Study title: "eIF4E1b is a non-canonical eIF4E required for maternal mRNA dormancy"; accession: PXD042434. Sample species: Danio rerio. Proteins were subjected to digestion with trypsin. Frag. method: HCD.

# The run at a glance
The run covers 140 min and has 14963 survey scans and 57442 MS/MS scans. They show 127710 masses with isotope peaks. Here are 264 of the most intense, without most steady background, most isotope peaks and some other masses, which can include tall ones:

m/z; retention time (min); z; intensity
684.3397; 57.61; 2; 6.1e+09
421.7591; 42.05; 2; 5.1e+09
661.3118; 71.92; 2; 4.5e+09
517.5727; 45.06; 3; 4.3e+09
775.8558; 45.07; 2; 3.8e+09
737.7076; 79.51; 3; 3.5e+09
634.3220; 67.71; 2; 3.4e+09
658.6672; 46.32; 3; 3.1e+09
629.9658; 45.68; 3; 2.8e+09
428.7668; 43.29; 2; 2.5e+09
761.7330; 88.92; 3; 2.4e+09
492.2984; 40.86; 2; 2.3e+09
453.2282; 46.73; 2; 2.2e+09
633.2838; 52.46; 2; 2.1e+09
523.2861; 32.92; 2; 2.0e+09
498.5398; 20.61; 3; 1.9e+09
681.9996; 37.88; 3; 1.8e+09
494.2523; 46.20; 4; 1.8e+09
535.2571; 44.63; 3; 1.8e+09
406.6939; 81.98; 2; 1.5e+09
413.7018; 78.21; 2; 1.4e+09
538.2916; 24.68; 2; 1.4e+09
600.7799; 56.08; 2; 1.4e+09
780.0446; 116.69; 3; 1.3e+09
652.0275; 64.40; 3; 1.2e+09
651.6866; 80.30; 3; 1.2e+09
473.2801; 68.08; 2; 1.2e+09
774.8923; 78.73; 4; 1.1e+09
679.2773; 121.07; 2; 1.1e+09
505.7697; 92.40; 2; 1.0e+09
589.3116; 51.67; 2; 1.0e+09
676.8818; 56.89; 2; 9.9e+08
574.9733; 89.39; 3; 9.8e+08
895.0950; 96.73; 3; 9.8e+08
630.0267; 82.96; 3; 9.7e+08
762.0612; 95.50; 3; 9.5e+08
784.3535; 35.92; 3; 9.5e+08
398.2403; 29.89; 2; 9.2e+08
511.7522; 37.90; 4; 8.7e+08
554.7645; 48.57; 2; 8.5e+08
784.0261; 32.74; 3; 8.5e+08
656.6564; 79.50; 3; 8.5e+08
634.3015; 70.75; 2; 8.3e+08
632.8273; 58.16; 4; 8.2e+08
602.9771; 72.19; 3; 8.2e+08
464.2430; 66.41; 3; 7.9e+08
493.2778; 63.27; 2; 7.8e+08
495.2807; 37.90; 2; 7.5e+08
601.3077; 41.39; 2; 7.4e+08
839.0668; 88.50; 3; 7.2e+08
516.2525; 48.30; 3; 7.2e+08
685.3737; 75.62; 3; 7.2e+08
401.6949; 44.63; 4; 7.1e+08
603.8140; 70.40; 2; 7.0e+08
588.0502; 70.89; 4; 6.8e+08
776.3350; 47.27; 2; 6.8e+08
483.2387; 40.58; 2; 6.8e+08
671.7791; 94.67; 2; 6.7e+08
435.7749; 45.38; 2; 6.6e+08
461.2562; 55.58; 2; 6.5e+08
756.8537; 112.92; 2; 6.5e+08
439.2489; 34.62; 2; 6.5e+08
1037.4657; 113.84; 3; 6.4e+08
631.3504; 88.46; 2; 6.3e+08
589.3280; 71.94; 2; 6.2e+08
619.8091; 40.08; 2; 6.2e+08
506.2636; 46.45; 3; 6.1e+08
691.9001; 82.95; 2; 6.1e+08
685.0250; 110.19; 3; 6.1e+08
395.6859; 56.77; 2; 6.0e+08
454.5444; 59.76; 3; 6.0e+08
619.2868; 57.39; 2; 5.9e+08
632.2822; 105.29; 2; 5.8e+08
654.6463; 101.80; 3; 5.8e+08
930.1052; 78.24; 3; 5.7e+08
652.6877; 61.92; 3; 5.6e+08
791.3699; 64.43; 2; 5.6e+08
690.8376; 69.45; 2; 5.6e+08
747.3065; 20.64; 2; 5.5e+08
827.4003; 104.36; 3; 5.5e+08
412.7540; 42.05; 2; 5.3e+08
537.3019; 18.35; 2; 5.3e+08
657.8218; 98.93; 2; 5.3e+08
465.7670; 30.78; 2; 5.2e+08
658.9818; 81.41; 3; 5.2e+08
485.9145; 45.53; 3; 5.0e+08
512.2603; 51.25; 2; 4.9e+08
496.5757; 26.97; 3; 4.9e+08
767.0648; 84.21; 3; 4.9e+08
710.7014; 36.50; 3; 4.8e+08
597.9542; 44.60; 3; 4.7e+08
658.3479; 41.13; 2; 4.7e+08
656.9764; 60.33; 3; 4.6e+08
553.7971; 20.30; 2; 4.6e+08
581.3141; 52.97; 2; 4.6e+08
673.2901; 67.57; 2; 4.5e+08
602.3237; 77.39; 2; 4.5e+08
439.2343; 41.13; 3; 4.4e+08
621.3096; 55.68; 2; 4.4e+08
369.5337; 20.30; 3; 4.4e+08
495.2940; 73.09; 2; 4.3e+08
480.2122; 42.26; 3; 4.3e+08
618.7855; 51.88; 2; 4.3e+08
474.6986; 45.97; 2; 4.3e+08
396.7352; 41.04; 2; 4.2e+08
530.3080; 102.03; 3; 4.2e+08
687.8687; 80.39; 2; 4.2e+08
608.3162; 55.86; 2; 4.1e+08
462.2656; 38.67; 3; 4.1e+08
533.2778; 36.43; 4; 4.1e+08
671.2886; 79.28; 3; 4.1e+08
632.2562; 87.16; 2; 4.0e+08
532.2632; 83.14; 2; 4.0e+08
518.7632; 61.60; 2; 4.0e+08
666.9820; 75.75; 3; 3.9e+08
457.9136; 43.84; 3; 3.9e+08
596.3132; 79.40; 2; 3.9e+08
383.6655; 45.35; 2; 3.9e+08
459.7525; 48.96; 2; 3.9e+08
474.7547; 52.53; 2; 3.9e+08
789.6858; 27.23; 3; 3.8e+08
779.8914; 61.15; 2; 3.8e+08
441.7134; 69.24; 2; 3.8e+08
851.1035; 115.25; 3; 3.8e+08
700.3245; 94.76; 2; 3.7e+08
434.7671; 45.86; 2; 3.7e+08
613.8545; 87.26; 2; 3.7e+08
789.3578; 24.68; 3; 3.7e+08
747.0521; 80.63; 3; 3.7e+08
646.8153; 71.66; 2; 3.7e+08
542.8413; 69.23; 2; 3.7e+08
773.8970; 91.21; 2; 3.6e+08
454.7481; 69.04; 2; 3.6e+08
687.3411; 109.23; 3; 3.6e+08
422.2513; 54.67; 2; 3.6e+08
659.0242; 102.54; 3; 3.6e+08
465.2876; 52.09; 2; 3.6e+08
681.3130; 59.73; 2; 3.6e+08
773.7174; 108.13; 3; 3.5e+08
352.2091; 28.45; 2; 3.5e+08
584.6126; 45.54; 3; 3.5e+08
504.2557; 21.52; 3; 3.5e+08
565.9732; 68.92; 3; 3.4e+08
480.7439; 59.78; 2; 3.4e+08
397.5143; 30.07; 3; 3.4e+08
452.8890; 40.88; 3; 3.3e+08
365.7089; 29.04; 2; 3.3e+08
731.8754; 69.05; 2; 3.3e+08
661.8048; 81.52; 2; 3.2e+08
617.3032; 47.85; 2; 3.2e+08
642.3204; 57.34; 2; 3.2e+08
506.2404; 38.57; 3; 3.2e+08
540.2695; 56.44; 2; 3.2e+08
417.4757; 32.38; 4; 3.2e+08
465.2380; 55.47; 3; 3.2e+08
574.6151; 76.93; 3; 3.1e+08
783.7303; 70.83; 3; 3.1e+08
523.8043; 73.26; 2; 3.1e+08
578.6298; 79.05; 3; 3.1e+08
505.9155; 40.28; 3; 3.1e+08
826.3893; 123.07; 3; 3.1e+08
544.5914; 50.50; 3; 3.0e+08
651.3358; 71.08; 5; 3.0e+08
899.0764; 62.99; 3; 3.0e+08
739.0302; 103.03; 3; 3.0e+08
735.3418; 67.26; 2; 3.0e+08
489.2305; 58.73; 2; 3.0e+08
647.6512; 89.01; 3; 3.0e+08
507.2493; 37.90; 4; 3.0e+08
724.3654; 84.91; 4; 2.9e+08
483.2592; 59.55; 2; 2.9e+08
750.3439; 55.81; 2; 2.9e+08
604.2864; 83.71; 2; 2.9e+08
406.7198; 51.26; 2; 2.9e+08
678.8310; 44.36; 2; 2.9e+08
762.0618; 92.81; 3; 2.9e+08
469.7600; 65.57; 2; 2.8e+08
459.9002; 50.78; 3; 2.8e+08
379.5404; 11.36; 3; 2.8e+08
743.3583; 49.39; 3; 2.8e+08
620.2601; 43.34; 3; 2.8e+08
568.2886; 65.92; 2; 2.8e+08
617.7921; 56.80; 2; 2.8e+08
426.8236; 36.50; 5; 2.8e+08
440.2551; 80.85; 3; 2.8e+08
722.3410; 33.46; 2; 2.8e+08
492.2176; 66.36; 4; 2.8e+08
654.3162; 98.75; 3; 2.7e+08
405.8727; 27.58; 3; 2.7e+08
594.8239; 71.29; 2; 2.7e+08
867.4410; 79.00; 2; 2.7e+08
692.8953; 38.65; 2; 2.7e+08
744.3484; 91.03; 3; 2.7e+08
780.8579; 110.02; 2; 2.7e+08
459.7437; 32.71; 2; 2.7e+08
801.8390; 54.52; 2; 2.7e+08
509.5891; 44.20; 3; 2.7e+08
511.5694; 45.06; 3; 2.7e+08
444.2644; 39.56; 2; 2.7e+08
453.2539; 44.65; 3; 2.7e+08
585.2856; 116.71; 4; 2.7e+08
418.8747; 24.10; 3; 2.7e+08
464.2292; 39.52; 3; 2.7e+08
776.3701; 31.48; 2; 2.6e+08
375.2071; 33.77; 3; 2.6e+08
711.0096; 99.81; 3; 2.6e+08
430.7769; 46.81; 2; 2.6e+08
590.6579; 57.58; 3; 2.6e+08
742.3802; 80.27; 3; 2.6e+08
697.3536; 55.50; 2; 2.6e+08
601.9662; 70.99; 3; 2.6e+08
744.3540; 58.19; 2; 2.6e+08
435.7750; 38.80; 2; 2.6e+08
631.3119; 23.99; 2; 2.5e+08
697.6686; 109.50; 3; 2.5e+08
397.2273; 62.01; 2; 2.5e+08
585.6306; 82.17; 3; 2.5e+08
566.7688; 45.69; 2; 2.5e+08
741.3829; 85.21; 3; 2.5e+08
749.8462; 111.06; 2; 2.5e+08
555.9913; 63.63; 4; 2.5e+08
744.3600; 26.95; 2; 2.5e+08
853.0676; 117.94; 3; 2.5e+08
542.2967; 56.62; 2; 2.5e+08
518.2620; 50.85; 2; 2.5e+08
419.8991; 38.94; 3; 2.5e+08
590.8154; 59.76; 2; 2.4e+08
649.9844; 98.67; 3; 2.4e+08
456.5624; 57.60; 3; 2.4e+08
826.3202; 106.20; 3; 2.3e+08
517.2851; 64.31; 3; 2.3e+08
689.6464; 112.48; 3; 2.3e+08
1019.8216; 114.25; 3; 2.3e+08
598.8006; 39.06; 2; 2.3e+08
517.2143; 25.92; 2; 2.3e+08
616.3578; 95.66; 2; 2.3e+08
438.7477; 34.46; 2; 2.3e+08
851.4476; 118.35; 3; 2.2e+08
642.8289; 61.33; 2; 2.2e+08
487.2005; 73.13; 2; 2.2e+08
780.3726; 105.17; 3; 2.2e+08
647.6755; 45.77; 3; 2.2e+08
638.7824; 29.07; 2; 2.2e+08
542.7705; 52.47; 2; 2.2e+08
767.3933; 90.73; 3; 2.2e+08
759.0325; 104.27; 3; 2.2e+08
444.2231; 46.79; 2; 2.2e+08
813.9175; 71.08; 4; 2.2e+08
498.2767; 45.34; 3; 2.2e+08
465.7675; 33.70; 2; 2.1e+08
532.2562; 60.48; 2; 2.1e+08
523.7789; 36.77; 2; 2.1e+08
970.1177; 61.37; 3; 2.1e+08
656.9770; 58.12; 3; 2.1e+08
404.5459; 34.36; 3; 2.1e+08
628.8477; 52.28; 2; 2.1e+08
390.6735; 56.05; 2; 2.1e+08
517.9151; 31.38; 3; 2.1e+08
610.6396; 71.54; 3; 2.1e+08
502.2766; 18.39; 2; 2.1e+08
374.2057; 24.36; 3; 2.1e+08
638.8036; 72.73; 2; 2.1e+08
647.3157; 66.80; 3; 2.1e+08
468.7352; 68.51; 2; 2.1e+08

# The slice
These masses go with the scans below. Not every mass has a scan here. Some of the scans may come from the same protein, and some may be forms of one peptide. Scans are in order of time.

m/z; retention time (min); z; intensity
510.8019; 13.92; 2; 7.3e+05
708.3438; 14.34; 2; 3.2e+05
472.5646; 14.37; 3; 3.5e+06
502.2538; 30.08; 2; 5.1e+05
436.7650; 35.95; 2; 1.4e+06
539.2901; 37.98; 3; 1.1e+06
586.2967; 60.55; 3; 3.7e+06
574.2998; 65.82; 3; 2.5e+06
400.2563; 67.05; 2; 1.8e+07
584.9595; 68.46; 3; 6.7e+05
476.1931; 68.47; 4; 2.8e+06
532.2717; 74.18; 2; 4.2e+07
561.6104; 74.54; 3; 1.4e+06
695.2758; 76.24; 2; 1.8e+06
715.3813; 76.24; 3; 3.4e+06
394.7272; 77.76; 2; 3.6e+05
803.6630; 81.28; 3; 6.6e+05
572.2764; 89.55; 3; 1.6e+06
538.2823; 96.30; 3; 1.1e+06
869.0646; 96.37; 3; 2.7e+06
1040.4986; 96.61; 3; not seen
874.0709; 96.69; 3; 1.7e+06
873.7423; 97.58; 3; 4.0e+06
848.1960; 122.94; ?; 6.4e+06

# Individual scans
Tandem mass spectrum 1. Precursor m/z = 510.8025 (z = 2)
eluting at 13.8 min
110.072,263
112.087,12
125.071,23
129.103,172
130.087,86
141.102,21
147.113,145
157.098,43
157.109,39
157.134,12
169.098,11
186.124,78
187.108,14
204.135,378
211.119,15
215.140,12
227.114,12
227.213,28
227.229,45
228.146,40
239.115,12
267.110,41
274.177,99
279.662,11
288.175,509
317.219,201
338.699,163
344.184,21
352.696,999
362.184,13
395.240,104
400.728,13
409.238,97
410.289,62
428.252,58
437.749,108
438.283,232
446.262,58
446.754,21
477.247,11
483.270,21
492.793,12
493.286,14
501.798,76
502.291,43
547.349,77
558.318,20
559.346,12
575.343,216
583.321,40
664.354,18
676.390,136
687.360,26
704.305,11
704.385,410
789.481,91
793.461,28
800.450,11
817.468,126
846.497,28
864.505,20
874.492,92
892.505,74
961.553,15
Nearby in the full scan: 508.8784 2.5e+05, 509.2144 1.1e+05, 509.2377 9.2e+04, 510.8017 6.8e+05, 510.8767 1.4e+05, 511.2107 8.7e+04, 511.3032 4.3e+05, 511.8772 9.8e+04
Peptide candidates:
1. RAPLHEIGK (confidence 0.99)
Protein: RNA-binding protein NOB1 (nob1, I3ISV3)
Labelled peaks:
110.072	imm. H
112.087	imm. R-17
129.103	y1-18
130.087	y1-17
141.102	int(AP-28)
147.113	y1
169.098	int(AP)
186.124	y2-18
187.108	y2-17
204.135	y2
211.119	b2-17
228.146	b2
239.115	int(HE-28)
267.110	int(HE)
279.662	b5-17^2
288.175	b5^2
317.219	y3
344.184	b6-17^2
352.696	b6^2
400.728	b7-17^2
409.238	b7^2
410.289	a4
428.252	y4-18
437.749	b8^2
438.283	b4
446.262	y4
477.247	int(PLHE)
501.798	prec-18^2
502.291	prec-17^2
547.349	a5
558.318	b5-17
575.343	b5
583.321	y5
676.390	a6
687.360	b6-17
704.385	b6
793.461	y7
800.450	b7-17
817.468	b7
846.497	a8
874.492	b8

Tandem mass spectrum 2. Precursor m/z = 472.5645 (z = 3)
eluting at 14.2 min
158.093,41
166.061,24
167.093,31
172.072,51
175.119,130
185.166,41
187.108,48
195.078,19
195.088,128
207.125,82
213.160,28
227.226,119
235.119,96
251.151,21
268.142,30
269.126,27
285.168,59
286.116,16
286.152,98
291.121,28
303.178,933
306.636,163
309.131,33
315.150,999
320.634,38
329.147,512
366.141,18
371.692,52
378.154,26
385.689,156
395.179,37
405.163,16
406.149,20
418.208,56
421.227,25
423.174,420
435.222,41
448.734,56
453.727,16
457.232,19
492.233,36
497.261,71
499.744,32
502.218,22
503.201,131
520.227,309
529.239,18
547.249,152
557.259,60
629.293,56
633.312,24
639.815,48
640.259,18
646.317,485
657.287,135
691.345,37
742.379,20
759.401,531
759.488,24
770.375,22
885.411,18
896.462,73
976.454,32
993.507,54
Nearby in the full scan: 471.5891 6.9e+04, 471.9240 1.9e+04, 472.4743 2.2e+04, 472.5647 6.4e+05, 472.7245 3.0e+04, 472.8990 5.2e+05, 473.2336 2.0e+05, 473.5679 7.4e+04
Peptide candidates:
1. HGNNPHLVEDQR (confidence 0.99)
Protein: RNA-binding protein NOB1 (nob1, I3ISV3)
Labelled peaks:
158.093	y1-17
167.093	a2
172.072	int(GN)
175.119	y1
185.166	int(LV-28)
195.088	b2
207.125	int(PH-28)
213.160	int(LV)
235.119	int(PH)
251.151	int(HL)
285.168	y2-18
286.116	int(GNN)
286.152	y2-17
291.121	b3-18
303.178	y2
309.131	b3
315.150	y5-17^2
320.634	b6-17^2
329.147	b6^2
371.692	y6-17^2
385.689	b7^2
395.179	a4
405.163	b4-18
406.149	b4-17
418.208	y3
423.174	b4
435.222	b8^2
448.734	y7^2
457.232	int(LVED)
492.233	a5
497.261	y8^2
499.744	b9^2
502.218	b5-18
503.201	b5-17
520.227	b5
529.239	y4-18
547.249	y4
557.259	b10^2
629.293	y5-17
639.815	y11^2
640.259	b6-17
646.317	y5
657.287	b6
691.345	int(PHLVED)
742.379	y6-17
759.401	y6
770.375	b7
896.462	y7
993.507	y8

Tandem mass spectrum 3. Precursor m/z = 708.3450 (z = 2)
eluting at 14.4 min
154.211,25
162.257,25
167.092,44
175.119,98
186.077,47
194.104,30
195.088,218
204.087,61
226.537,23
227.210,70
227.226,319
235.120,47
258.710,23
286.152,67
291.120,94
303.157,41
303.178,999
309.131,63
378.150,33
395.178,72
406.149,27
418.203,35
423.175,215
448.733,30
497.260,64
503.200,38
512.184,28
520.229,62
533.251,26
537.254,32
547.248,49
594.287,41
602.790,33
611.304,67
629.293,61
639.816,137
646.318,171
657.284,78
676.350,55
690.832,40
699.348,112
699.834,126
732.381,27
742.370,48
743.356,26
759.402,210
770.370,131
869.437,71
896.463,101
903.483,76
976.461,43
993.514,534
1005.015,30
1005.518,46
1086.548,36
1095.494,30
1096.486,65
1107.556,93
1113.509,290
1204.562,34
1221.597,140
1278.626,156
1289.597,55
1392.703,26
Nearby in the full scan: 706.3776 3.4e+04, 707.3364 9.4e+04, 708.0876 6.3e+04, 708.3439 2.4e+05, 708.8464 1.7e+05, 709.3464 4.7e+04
The same neutral mass as scan 2, at another charge and at about the same time. Shared peaks include that scan's y4, y5, y6, y7, y7^2, y8, y8^2 and y11^2.
Peptide candidates:
1. HGNNPHLVEDQR (confidence 0.99)
Protein: RNA-binding protein NOB1 (nob1, I3ISV3)
Labelled peaks:
167.092	a2
175.119	y1
195.088	b2
235.120	int(PH)
286.152	y2-17
291.120	b3-18
303.178	y2
309.131	b3
395.178	a4
406.149	b4-17
418.203	y3
423.175	b4
448.733	y7^2
497.260	y8^2
503.200	b5-17
520.229	b5
547.248	y4
602.790	y10-17^2
611.304	y10^2
629.293	y5-17
639.816	y11^2
646.318	y5
657.284	b6
699.834	prec-17^2
742.370	y6-17
759.402	y6
770.370	b7
869.437	b8
896.463	y7
993.514	y8
1095.494	b10-18
1096.486	b10-17
1107.556	y9
1113.509	b10
1204.562	y10-17
1221.597	y10
1278.626	y11

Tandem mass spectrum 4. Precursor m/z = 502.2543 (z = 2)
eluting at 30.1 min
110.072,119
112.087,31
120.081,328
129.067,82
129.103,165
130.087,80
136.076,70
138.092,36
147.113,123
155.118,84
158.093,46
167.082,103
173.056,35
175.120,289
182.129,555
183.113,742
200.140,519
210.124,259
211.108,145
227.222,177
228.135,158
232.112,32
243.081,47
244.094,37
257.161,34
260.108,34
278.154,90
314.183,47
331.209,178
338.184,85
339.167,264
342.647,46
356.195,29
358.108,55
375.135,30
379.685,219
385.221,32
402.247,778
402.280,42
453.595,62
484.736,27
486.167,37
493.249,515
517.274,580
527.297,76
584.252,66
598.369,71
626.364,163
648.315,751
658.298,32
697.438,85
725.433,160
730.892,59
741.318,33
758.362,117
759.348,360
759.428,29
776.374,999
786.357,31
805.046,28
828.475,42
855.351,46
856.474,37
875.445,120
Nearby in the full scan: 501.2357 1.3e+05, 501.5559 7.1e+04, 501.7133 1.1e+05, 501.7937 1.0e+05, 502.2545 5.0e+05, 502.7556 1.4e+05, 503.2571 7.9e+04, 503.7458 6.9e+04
Peptide candidates:
1. QVQMDAGVR (confidence 0.99)
Protein: RNA-binding protein NOB1 (nob1, I3ISV3)
Labelled peaks:
112.087	imm. R-17
129.067	int(AG)
158.093	y1-17
175.120	y1
200.140	a2
210.124	b2-18
211.108	b2-17
228.135	b2
232.112	int(QM-28)
244.094	int(DAG)
257.161	y2-17
260.108	int(QM)
314.183	y3-17
331.209	y3
338.184	b3-18
339.167	b3-17
356.195	b3
375.135	int(QMD)
379.685	y7-18^2
385.221	y4-17
402.247	y4
493.249	prec-18^2
517.274	y5
584.252	b5-18
648.315	y6
758.362	y7-18
759.348	y7-17
776.374	y7
875.445	y8

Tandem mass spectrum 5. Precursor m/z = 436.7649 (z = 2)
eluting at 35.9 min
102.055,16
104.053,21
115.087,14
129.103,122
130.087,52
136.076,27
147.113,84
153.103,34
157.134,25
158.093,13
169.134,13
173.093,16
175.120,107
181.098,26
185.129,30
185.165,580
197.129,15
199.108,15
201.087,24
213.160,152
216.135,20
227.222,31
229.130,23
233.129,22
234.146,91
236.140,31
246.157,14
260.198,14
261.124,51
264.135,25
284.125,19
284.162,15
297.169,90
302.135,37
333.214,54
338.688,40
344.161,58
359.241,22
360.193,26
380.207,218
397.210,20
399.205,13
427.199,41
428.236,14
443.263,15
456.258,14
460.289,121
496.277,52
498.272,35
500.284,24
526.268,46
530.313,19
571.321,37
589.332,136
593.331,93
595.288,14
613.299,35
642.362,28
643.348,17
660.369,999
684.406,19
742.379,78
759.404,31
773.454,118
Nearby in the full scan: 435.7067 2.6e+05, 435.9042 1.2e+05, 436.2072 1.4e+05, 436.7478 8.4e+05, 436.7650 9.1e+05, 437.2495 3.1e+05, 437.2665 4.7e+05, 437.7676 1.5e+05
Peptide candidates:
1. VIAETLAR (confidence 0.99)
Protein: BOS complex subunit ncln (ncln, Q6NZ07)
Labelled peaks:
102.055	imm. E
157.134	int(IA-28)
158.093	y1-17
173.093	int(AE-28)
175.120	y1
185.129	int(IA)
185.165	a2
201.087	int(AE)
213.160	b2
229.130	y2-17
246.157	y2
284.125	int(AET-18)
302.135	int(AET)
359.241	y3
443.263	y4-17
460.289	y4
496.277	b5-18
571.321	y5-18
589.332	y5
642.362	y6-18
643.348	y6-17
660.369	y6
773.454	y7

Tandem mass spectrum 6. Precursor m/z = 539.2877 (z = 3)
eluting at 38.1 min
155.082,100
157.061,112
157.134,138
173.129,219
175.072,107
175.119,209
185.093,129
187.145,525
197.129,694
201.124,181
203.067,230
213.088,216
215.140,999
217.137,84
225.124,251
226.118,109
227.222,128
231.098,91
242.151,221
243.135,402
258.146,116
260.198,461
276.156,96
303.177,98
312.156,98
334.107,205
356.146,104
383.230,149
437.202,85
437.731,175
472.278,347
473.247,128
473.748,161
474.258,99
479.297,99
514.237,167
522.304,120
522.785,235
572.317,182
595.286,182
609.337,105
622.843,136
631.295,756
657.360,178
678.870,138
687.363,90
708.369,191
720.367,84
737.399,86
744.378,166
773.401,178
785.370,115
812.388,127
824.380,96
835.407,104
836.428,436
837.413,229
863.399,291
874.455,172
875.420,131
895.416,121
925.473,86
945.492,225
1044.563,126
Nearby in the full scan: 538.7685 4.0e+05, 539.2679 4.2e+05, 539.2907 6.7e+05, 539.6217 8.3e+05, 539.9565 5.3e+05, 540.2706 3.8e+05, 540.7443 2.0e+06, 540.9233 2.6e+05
Peptide candidates:
1. ELETVVAHQHPDLK (confidence 0.99)
Protein: BOS complex subunit ncln (ncln, Q6NZ07)
Labelled peaks:
215.140	a2
225.124	b2-18
243.135	b2
260.198	y2
437.731	y7^2
472.278	y4
473.247	y8^2
522.785	y9^2
572.317	y10^2
609.337	y5
622.843	y11^2
687.363	y12^2
720.367	y6-17
737.399	y6
874.455	y7
945.492	y8
1044.563	y9

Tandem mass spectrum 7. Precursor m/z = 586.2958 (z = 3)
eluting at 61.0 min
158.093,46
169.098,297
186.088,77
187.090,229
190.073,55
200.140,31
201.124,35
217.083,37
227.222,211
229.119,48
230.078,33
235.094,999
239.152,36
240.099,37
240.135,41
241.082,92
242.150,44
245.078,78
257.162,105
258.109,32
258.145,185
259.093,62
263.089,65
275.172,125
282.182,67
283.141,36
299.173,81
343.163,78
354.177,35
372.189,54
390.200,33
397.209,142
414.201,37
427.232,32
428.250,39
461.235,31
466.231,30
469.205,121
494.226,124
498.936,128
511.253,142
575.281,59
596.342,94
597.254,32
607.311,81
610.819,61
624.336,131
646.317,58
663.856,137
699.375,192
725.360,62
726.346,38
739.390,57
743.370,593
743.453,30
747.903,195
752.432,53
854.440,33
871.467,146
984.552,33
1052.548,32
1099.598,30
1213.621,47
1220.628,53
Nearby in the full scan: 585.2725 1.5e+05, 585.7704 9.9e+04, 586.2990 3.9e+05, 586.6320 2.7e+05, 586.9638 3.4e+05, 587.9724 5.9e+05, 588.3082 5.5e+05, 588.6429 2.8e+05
Peptide candidates:
1. C[+45.9877]IPALDNIKPANADQK (confidence 0.90)
Protein: 60 kDa heat shock protein, mitochondrial (hspd1, Q803B0)
Labelled peaks:
158.093	int(AN-28)
169.098	int(PA)
186.088	int(AN)
187.090	y3-17^2
201.124	int(LD-28)
229.119	int(LD)
230.078	int(DN)
235.094	a2
245.078	b2-18
257.162	y2-18
258.145	y2-17
263.089	b2
275.172	y2
282.182	int(IPA)
283.141	int(PAN)
343.163	int(LDN)
354.177	int(PANA)
372.189	y7^2
390.200	y3
397.209	int(PALD)
414.201	int(ALDN)
427.232	y8-18^2
461.235	y4
469.205	int(PANAD)
498.936	y14^3
511.253	int(PALDN)
575.281	y5
607.311	y11^2
624.336	int(PALDNI)
646.317	y6
663.856	y12^2
699.375	y13^2
725.360	y7-18
726.346	y7-17
739.390	y14-17^2
743.370	y7
747.903	y14^2
854.440	y8-17
871.467	y8
984.552	y9
1213.621	y11

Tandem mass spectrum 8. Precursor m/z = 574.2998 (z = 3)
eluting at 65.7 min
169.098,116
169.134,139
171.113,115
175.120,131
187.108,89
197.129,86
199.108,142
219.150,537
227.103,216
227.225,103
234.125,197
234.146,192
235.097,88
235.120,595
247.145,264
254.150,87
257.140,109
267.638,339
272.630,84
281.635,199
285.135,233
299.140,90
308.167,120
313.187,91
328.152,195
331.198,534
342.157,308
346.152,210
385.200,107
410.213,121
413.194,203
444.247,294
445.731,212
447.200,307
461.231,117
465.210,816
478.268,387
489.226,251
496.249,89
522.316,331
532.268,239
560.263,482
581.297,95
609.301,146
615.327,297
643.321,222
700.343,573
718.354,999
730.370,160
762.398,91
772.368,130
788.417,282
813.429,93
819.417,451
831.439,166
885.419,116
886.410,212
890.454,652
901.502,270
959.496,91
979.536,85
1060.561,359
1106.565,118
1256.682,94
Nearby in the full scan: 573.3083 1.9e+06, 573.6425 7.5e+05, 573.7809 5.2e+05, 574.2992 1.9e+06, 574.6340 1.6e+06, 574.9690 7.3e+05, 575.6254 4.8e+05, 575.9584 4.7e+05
Peptide candidates:
1. HPETPVGIAGFHFPSK (confidence 0.99)
Protein: RNA-binding protein NOB1 (nob1, I3ISV3)
Labelled peaks:
169.134	int(PV-28)
171.113	int(GI)
197.129	int(PV)
199.108	int(TP)
227.103	int(PE)
234.146	y2
235.120	b2
254.150	int(PVG)
257.140	int(FH-28)
272.630	b5-18^2
281.635	b5^2
285.135	int(FH)
308.167	y5^2
313.187	y3-18
328.152	int(PET)
331.198	y3
342.157	int(GFH)
346.152	b3-18
410.213	y7^2
413.194	int(AGFH)
445.731	y8^2
447.200	b4-18
465.210	b4
478.268	y4
489.226	int(GFHF)
581.297	int(PETPVG)
615.327	y5
643.321	b6-18
700.343	b7-18
718.354	b7
762.398	y6
813.429	b8-18
819.417	y7
831.439	b8
890.454	y8
959.496	b10
1060.561	y10
1106.565	b11
1256.682	y12

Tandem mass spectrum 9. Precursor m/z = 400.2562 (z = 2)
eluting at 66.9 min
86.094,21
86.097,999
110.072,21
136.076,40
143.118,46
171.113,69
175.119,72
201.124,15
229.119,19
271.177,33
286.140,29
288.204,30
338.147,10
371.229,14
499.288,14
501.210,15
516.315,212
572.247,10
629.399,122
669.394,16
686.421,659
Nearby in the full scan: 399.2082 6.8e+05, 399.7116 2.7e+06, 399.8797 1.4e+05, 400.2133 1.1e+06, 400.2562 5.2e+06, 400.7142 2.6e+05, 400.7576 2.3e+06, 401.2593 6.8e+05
Peptide candidates:
1. IGIDIIR (confidence 0.98)
Protein: 60 kDa heat shock protein, mitochondrial (hspd1, Q803B0)
Labelled peaks:
86.097	imm. L/I
143.118	a2
171.113	b2
175.119	y1
201.124	int(ID-28)
229.119	int(ID)
271.177	y2-17
286.140	int(GID)
288.204	y2
499.288	y4-17
516.315	y4
629.399	y5
669.394	y6-17
686.421	y6

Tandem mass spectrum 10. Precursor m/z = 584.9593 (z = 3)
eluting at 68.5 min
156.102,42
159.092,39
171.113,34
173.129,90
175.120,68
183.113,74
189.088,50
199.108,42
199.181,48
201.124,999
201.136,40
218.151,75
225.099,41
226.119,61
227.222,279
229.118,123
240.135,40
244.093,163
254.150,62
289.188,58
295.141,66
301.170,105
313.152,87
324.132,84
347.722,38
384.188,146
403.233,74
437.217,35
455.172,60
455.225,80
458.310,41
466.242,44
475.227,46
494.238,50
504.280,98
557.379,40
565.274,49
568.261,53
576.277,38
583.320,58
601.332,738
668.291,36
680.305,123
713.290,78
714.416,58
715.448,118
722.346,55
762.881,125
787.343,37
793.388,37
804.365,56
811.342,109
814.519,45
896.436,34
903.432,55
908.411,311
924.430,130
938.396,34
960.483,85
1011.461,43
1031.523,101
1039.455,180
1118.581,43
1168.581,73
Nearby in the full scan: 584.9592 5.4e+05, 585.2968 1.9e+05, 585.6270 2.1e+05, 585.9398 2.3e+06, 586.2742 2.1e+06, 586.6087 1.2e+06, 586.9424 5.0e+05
Peptide candidates:
1. DLDQIHADMIPTNAAK (confidence 0.99)
Protein: Zinc finger protein 593 (znf593, E7FCM9)
Labelled peaks:
171.113	int(PT-28)
199.108	int(PT)
201.124	a2
218.151	y2
229.118	b2
244.093	int(DQ)
289.188	y3
295.141	int(PTN-18)
301.170	y6^2
313.152	int(PTN)
324.132	int(HAD)
384.188	int(PTNA)
403.233	y4
437.217	int(IHAD)
455.172	int(HADM)
455.225	int(PTNAA)
494.238	int(DQIH)
504.280	y5
568.261	b5-17
576.277	y11-17^2
583.320	y6-18
601.332	y6
714.416	y7
722.346	b6
762.881	y14^2
793.388	b7
908.411	b8
960.483	y9
1011.461	a9
1031.523	y10
1039.455	b9
1168.581	y11

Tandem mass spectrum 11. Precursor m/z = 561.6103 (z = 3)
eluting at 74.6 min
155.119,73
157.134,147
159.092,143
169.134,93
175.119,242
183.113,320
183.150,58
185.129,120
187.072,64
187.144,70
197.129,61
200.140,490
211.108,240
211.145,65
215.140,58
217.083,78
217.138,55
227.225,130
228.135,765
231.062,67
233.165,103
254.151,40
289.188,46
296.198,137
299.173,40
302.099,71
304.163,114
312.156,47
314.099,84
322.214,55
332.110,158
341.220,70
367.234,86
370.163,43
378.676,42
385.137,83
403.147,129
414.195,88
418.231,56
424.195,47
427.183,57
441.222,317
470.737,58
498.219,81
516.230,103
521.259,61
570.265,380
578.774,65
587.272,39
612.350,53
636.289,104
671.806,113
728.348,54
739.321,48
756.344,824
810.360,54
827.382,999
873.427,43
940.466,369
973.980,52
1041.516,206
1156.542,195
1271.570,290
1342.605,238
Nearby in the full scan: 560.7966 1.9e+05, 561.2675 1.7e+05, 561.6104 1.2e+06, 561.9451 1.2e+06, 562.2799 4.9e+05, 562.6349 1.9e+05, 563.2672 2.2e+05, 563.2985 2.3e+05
Peptide candidates:
1. INLADDTLAWEHER (confidence 0.99)
Protein: BOS complex subunit ncln (ncln, Q6NZ07)
Labelled peaks:
157.134	int(LA-28)
159.092	imm. W
175.119	y1
185.129	int(LA)
187.072	int(AD)
187.144	int(TL-28)
197.129	int(TL-18)
200.140	a2
211.108	b2-17
215.140	int(TL)
217.083	int(DT)
228.135	b2
231.062	int(DD)
299.173	int(NLA)
302.099	int(ADD)
304.163	y2
314.099	int(DDT-18)
332.110	int(DDT)
341.220	b3
370.163	y5-17^2
378.676	y5^2
403.147	int(ADDT)
414.195	y6^2
424.195	y3-17
441.222	y3
470.737	y7^2
521.259	y8^2
570.265	y4
578.774	y9^2
636.289	y10^2
671.806	y11^2
728.348	y12^2
739.321	y5-17
756.344	y5
810.360	y6-17
827.382	y6
940.466	y7
1041.516	y8
1156.542	y9
1271.570	y10
1342.605	y11

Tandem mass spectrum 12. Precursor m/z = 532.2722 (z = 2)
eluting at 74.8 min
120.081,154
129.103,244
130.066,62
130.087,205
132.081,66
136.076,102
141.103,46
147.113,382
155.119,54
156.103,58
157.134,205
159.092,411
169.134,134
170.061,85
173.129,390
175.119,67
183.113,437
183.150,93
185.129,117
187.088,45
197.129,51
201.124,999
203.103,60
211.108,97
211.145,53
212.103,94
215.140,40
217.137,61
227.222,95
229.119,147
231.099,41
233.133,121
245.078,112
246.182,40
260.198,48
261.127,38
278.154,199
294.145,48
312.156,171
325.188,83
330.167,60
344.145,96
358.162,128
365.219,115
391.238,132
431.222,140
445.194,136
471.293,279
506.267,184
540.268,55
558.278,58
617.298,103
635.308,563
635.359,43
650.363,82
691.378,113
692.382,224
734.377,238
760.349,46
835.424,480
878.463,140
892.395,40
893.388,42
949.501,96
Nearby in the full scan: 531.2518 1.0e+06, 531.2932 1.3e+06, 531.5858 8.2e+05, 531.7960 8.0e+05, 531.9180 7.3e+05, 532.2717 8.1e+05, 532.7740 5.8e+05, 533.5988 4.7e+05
Peptide candidates: no peptide assigned

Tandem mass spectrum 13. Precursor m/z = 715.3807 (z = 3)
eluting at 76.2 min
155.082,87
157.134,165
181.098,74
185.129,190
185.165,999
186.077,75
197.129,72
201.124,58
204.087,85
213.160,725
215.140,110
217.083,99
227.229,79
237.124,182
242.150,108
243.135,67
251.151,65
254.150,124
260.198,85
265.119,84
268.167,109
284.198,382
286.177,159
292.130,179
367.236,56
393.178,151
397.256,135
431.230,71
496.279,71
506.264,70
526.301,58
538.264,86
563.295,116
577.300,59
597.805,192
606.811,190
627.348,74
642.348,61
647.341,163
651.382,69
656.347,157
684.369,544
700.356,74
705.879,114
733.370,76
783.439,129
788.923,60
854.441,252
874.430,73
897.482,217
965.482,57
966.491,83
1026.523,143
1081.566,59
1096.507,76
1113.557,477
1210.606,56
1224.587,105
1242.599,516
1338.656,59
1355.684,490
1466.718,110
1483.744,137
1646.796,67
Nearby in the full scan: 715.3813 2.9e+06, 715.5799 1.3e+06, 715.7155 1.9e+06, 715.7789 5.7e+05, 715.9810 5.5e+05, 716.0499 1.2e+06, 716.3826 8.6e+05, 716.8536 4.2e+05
Peptide candidates:
1. VLALTYQLESENVGTEHLK (confidence 0.99)
Protein: RNA-binding protein NOB1 (nob1, I3ISV3)
Labelled peaks:
157.134	int(LA-28)
185.129	int(LA)
185.165	a2
197.129	int(LT-18)
213.160	b2
215.140	int(LT)
217.083	int(ES)
237.124	int(TY-28)
242.150	int(QL)
243.135	int(LE)
251.151	int(HL)
260.198	y2
265.119	int(TY)
268.167	int(ALT-18)
284.198	b3
286.177	int(ALT)
292.130	int(YQ)
393.178	int(TYQ)
397.256	y3
506.264	int(LTYQ)
526.301	y4
627.348	y5
684.369	y6
733.370	y13-18^2
783.439	y7
874.430	y15^2
897.482	y8
966.491	y17^2
1026.523	y9
1113.557	y10
1224.587	y11-18
1242.599	y11
1338.656	y12-17
1355.684	y12
1466.718	y13-17
1483.744	y13
1646.796	y14

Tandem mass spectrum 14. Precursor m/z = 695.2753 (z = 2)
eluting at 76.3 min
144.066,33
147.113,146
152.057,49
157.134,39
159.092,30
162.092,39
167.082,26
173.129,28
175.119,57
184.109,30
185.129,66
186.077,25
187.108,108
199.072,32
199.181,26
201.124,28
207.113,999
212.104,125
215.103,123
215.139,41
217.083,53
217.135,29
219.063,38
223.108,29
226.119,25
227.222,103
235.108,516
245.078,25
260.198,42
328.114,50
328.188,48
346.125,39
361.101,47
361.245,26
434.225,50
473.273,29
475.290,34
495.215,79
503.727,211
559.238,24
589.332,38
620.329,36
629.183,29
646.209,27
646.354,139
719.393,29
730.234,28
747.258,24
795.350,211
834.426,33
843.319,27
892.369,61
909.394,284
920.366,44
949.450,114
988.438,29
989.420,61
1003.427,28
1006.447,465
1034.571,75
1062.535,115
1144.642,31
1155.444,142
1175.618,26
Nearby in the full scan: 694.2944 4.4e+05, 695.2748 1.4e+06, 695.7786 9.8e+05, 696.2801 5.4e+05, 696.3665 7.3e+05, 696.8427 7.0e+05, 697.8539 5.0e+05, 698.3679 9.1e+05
Peptide candidates:
1. SFC[+45.9877]PNC[+45.9877]GNNTLK (confidence 0.90)
Protein: RNA-binding protein NOB1 (nob1, I3ISV3)
Labelled peaks:
147.113	y1
184.109	int(PN-28)
207.113	a2
212.104	int(PN)
215.139	int(TL)
235.108	b2
260.198	y2
361.101	int(C[+45.9877]PN)
361.245	y3
475.290	y4
495.215	y9-17^2
503.727	y9^2
589.332	y5
646.209	int(PNC[+45.9877]GNN)
646.354	y6
795.350	y7
892.369	y8-17
909.394	y8
988.438	y9-18
989.420	y9-17
1006.447	y9
1155.444	y10

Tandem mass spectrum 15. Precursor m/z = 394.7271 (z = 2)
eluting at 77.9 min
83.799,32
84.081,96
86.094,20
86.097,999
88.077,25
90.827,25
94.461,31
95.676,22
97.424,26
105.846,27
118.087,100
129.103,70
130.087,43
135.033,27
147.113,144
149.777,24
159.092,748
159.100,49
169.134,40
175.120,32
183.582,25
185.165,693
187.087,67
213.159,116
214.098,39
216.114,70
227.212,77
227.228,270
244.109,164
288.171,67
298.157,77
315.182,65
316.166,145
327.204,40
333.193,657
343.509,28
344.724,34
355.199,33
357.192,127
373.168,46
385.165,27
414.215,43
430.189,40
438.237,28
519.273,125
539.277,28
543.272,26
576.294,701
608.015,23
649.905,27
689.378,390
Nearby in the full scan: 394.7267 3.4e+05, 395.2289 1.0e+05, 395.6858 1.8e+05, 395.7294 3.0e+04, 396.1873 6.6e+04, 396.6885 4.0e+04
Peptide candidates: not identified

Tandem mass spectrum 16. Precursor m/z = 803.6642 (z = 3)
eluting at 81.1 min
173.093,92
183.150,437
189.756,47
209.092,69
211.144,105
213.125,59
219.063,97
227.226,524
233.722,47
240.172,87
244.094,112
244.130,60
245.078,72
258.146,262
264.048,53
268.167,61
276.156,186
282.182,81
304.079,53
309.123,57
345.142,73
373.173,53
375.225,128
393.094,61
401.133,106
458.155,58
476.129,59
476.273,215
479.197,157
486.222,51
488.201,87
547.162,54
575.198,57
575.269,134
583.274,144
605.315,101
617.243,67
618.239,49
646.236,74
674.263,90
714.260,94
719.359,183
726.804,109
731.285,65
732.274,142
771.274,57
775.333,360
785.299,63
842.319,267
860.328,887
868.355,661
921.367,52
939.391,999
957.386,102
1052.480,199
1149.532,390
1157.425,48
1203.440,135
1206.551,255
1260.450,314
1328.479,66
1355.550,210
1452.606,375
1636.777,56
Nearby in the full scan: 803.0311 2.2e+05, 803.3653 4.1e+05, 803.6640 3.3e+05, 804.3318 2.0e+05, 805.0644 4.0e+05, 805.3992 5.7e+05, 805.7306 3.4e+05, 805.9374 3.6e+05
Peptide candidates:
1. DKEDEDAGPPC[+45.9877]GPIAC[+45.9877]NETVEK (confidence 0.90)
Protein: Proteasome activator complex subunit 1 (psme1, Q9PTH5)
Labelled peaks:
183.150	int(PI-28)
211.144	int(PI)
244.094	int(NE)
244.130	b2
245.078	int(ED)
258.146	y2-18
264.048	int(C[+45.9877]N)
268.167	int(GPI)
276.156	y2
282.182	int(PIA)
304.079	int(PC[+45.9877]G)
309.123	b5^2
345.142	int(NET)
373.173	b3
375.225	y3
393.094	int(C[+45.9877]NE)
401.133	int(GPPC[+45.9877])
476.273	y4
479.197	b9^2
488.201	b4
575.269	y10^2
605.315	y5
617.243	b5
674.263	int(PIAC[+45.9877]NE)
714.260	b6-18
719.359	y6
726.804	y13^2
732.274	b6
775.333	y14^2
785.299	b7-18
842.319	b8-18
860.328	b8
868.355	y7
939.391	y8
957.386	b9
1052.480	y9
1149.532	y10
1203.440	b11
1206.551	y11
1260.450	b12
1355.550	y12
1452.606	y13

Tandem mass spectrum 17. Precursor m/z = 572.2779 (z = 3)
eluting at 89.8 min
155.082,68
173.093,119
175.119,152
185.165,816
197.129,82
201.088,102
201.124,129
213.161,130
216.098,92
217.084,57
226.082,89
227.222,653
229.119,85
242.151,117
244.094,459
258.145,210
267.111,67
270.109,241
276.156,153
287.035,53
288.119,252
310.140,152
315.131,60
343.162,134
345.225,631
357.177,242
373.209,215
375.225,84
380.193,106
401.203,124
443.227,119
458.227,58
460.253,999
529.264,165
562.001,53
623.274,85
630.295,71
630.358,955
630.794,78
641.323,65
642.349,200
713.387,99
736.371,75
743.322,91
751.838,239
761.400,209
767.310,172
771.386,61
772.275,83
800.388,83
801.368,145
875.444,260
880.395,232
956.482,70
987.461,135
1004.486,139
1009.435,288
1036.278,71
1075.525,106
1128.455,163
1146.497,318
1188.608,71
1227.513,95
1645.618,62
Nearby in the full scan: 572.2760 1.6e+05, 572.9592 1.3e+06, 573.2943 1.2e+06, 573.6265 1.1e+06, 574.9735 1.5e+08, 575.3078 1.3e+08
Peptide candidates:
1. LVNEIHELC[+45.9877]QDVEK (confidence 0.90)
Protein: Dynactin subunit 2 (dctn2, Q7T3H1)
Labelled peaks:
185.165	a2
213.161	b2
258.145	y2-18
276.156	y2
343.162	int(VNE)
357.177	int(NEI)
375.225	y3
380.193	int(EIH)
630.295	y10^2
630.794	y10^2 13C
743.322	y12-17^2
751.838	y12^2
767.310	y6
801.368	y13^2
880.395	y7
1009.435	y8
1146.497	y9

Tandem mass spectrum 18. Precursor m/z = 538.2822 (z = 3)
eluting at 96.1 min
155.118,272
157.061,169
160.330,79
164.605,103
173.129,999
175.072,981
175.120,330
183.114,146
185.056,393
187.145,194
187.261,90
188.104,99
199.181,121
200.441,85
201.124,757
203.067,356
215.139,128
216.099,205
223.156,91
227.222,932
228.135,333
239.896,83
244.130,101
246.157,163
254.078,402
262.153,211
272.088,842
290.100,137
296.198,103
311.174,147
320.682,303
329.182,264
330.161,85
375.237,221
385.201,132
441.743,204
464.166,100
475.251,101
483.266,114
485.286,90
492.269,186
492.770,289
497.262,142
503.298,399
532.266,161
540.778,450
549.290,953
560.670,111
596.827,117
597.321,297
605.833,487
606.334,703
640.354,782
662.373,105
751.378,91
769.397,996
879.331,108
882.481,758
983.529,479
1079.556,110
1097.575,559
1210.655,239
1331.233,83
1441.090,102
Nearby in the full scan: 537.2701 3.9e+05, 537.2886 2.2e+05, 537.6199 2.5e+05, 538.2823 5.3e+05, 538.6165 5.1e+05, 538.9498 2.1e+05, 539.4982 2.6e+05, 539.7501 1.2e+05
Peptide candidates:
1. DSSIINTLEHQLSR (confidence 0.99)
Protein: BOS complex subunit ncln (ncln, Q6NZ07)
Labelled peaks:
173.129	int(SI-28)
175.072	a2
175.120	y1
183.114	int(SI-18)
185.056	b2-18
187.145	int(TL-28)
188.104	int(NT-28)
201.124	int(SI)
203.067	b2
215.139	int(TL)
216.099	int(NT)
228.135	int(IN)
262.153	y2
272.088	b3-18
290.100	b3
311.174	int(INT-18)
320.682	y5^2
329.182	int(INT)
375.237	y3
385.201	y6^2
441.743	y7^2
483.266	y8-18^2
485.286	y4-18
492.269	y8^2
503.298	y4
540.778	y9-17^2
549.290	y9^2
596.827	y10-18^2
597.321	y10-17^2
605.833	y10^2
606.334	y10^2 13C
640.354	y5
662.373	y11^2
769.397	y6
882.481	y7
983.529	y8
1079.556	y9-18
1097.575	y9
1210.655	y10

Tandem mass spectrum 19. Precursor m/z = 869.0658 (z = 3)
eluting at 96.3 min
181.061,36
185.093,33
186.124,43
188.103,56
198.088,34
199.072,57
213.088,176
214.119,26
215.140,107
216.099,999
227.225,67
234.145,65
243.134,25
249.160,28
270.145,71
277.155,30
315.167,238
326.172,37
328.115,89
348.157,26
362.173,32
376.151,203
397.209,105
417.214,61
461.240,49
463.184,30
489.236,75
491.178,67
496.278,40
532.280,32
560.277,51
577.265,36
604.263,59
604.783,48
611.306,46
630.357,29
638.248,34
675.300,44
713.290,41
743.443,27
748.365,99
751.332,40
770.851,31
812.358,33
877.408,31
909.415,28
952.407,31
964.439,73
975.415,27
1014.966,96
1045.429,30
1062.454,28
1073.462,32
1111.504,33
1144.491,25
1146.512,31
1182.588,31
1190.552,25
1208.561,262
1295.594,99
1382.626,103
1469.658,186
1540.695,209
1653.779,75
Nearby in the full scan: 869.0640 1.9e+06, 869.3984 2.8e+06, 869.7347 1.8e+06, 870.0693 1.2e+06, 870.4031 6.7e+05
Peptide candidates:
1. TNVFDPDYLASSSPFSEHDVYSK (confidence 0.99)
Protein: RNA-binding protein NOB1 (nob1, I3ISV3)
Labelled peaks:
185.093	int(SP)
186.124	int(NV-28)
188.103	a2
198.088	b2-18
199.072	b2-17
213.088	int(DP)
214.119	int(NV)
216.099	b2
234.145	y2
249.160	int(YL-28)
277.155	int(YL)
315.167	b3
328.115	int(DPD)
362.173	int(VFD)
376.151	int(PDY)
397.209	y3
489.236	int(PDYL)
491.178	int(DPDY)
496.278	y4
560.277	int(PDYLA)
577.265	b5
604.783	y10^2
611.306	y5
713.290	int(PFSEHD)
748.365	y6
770.851	y14^2
877.408	y7
952.407	b8
964.439	y8
1014.966	y18^2
1111.504	y9
1190.552	y10-18
1208.561	y10
1295.594	y11
1382.626	y12
1469.658	y13
1540.695	y14
1653.779	y15

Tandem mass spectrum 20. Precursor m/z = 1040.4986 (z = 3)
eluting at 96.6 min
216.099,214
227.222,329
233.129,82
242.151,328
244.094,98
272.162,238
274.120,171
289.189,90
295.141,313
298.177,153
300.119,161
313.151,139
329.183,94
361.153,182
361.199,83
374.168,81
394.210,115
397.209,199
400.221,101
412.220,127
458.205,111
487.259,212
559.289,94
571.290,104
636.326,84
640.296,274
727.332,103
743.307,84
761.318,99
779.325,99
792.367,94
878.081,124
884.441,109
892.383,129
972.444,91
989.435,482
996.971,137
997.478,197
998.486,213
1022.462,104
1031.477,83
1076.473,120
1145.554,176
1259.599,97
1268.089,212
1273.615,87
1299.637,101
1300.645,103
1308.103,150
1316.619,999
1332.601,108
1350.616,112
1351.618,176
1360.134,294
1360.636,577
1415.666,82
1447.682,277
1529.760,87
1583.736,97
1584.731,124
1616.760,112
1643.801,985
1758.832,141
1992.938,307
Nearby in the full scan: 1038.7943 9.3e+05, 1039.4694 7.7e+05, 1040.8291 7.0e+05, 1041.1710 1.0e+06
Peptide candidates:
1. SAIQSPPTTNEPHDPVSSQFNTFQFWR at M+1 (confidence 0.99)
Protein: RNA-binding protein NOB1 (nob1, I3ISV3)
Labelled peaks:
216.099	int(QS)
242.151	int(IQ)
244.094	int(NE)
272.162	b3
295.141	int(QSP-18)
313.151	int(QSP)
329.183	int(IQS)
361.199	y2
397.209	int(PPTT)
400.221	b4
636.326	y4
640.296	int(PPTTNE)
884.441	y6
996.971	y16^2
997.478	y16^2 13C
998.486	y7
1145.554	y8
1268.089	y21^2
1273.615	y9
1308.103	y22-17^2
1316.619	y22^2
1351.618	y23-17^2
1360.134	y23^2
1360.636	y23^2 13C
1447.682	y11
1643.801	y13
1758.832	b17
1992.938	y16

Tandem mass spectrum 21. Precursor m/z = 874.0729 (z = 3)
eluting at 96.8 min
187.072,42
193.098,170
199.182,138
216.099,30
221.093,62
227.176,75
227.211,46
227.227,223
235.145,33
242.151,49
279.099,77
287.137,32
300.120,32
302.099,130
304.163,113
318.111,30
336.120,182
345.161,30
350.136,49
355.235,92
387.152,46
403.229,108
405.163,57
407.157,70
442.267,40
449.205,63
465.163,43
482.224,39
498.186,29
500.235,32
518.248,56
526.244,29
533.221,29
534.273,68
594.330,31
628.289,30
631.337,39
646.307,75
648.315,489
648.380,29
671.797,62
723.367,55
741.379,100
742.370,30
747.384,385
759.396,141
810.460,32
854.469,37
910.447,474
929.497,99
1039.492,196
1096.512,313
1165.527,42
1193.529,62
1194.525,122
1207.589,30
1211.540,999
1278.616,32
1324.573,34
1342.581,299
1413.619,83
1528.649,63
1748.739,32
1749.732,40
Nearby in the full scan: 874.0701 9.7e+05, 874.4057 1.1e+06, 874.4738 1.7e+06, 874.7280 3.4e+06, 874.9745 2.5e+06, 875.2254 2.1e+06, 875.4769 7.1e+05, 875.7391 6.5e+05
Peptide candidates:
1. ILQSSTEIGYDAMN[Deamidated]GEYVNMVER (confidence 0.99)
Protein: 60 kDa heat shock protein, mitochondrial (hspd1, Q803B0)
Labelled peaks:
187.072	int(DA)
193.098	int(GY-28)
199.182	a2
216.099	int(QS)
221.093	int(GY)
227.176	b2
242.151	int(LQ)
279.099	int(YD)
287.137	y2-17
302.099	int(N[Deamidated]GE)
304.163	y2
318.111	int(DAM)
336.120	int(GYD)
345.161	int(VNM)
350.136	int(YDA)
355.235	b3
403.229	y3
405.163	int(SSTE)
407.157	int(GYDA)
442.267	b4
449.205	int(IGYD)
465.163	int(N[Deamidated]GEY)
534.273	y4
648.315	y5
671.797	y11^2
741.379	b7-18
742.370	b7-17
747.384	y6
759.396	b7
854.469	b8-18
910.447	y7
929.497	b9
1039.492	y8
1096.512	y9
1193.529	y10-18
1207.589	b11
1211.540	y10
1278.616	b12
1324.573	y11-18
1342.581	y11
1413.619	y12
1528.649	y13
1748.739	y15
1749.732	y15 13C

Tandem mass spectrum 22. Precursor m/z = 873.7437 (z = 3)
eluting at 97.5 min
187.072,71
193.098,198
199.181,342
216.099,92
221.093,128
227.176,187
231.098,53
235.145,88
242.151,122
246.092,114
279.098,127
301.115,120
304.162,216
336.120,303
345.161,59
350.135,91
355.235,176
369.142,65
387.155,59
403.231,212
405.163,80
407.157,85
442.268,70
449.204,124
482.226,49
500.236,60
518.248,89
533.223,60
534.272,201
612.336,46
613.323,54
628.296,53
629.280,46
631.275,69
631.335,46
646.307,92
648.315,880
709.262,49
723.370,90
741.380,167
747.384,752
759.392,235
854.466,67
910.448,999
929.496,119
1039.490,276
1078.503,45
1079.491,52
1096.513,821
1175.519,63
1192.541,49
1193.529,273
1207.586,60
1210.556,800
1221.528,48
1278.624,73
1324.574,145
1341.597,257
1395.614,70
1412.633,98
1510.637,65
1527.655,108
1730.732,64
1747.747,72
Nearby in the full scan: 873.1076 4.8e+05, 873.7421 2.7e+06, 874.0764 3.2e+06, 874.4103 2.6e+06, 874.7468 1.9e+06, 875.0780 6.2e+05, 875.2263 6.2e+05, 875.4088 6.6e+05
Compared with scan 21, the neutral mass is about 0.99 Da lighter. The peaks in common include that scan's y2, y3, y4, y5, y6, y7, y8 and y9. Shifted by that mass: scan 21's y10 to 1210.556, y11 to 1341.597, y12 to 1412.633, y13 to 1527.655, y15 to 1747.747.
Peptide candidates:
1. ILQSSTEIGYDAMNGEYVNMVER (confidence 0.99)
Protein: 60 kDa heat shock protein, mitochondrial (hspd1, Q803B0)
Labelled peaks:
187.072	int(DA)
193.098	int(GY-28)
199.181	a2
216.099	int(QS)
221.093	int(GY)
227.176	b2
231.098	int(TE)
242.151	int(LQ)
246.092	int(MN)
279.098	int(YD)
301.115	int(NGE)
304.162	y2
336.120	int(GYD)
345.161	int(VNM)
350.135	int(YDA)
355.235	b3
403.231	y3
405.163	int(SSTE)
407.157	int(GYDA)
442.268	b4
449.204	int(IGYD)
534.272	y4
612.336	b6-18
613.323	b6-17
648.315	y5
741.380	b7-18
747.384	y6
759.392	b7
854.466	b8-18
910.448	y7
929.496	b9
1039.490	y8
1078.503	y9-18
1079.491	y9-17
1096.513	y9
1192.541	y10-18
1193.529	y10-17
1207.586	b11
1210.556	y10
1278.624	b12
1324.574	y11-17
1341.597	y11
1395.614	y12-17
1412.633	y12
1510.637	y13-17
1527.655	y13
1730.732	y15-17
1747.747	y15

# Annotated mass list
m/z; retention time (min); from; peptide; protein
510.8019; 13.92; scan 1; RAPLHEIGK; nob1
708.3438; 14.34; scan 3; HGNNPHLVEDQR; nob1
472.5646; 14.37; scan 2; HGNNPHLVEDQR; nob1
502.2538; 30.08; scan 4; QVQMDAGVR; nob1
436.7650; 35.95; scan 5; VIAETLAR; ncln
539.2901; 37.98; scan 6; ELETVVAHQHPDLK; ncln
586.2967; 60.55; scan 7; C[+45.9877]IPALDNIKPANADQK; hspd1
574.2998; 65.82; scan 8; HPETPVGIAGFHFPSK; nob1
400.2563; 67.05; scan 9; IGIDIIR; hspd1
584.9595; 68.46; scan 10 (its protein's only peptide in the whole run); DLDQIHADMIPTNAAK; znf593 (rests on one peptide)
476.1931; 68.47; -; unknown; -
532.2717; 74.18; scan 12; unknown; -
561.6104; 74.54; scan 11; INLADDTLAWEHER; ncln
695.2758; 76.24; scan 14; SFC[+45.9877]PNC[+45.9877]GNNTLK; nob1
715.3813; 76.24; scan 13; VLALTYQLESENVGTEHLK; nob1
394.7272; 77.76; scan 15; unknown; -
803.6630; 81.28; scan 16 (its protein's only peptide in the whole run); DKEDEDAGPPC[+45.9877]GPIAC[+45.9877]NETVEK; psme1 (rests on one peptide)
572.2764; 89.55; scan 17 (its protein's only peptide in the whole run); LVNEIHELC[+45.9877]QDVEK; dctn2 (rests on one peptide)
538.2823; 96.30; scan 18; DSSIINTLEHQLSR; ncln
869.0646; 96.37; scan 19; TNVFDPDYLASSSPFSEHDVYSK; nob1
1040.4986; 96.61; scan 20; SAIQSPPTTNEPHDPVSSQFNTFQFWR at M+1; nob1
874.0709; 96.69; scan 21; ILQSSTEIGYDAMN[Deamidated]GEYVNMVER; hspd1
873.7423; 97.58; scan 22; ILQSSTEIGYDAMNGEYVNMVER; hspd1
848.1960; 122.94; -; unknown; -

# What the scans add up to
- Scans 1, 2, 3, 4, 8, 13, 14, 19 and 20: 8 peptides of RNA-binding protein NOB1 (nob1, I3ISV3). These scans cover residues 19-27, 88-106, 121-136, 141-167, 245-253, 312-323, 363-374 and 388-410 of its 440 residues.
- Scans 5, 6, 11 and 18: 4 peptides of BOS complex subunit ncln (ncln, Q6NZ07). These scans cover residues 333-346, 354-367, 425-432 and 480-493 of its 572 residues.
- Scans 7, 9, 21 and 22: 3 peptides of 60 kDa heat shock protein, mitochondrial (hspd1, Q803B0). These scans cover residues 447-469 and 494-516 of its 575 residues.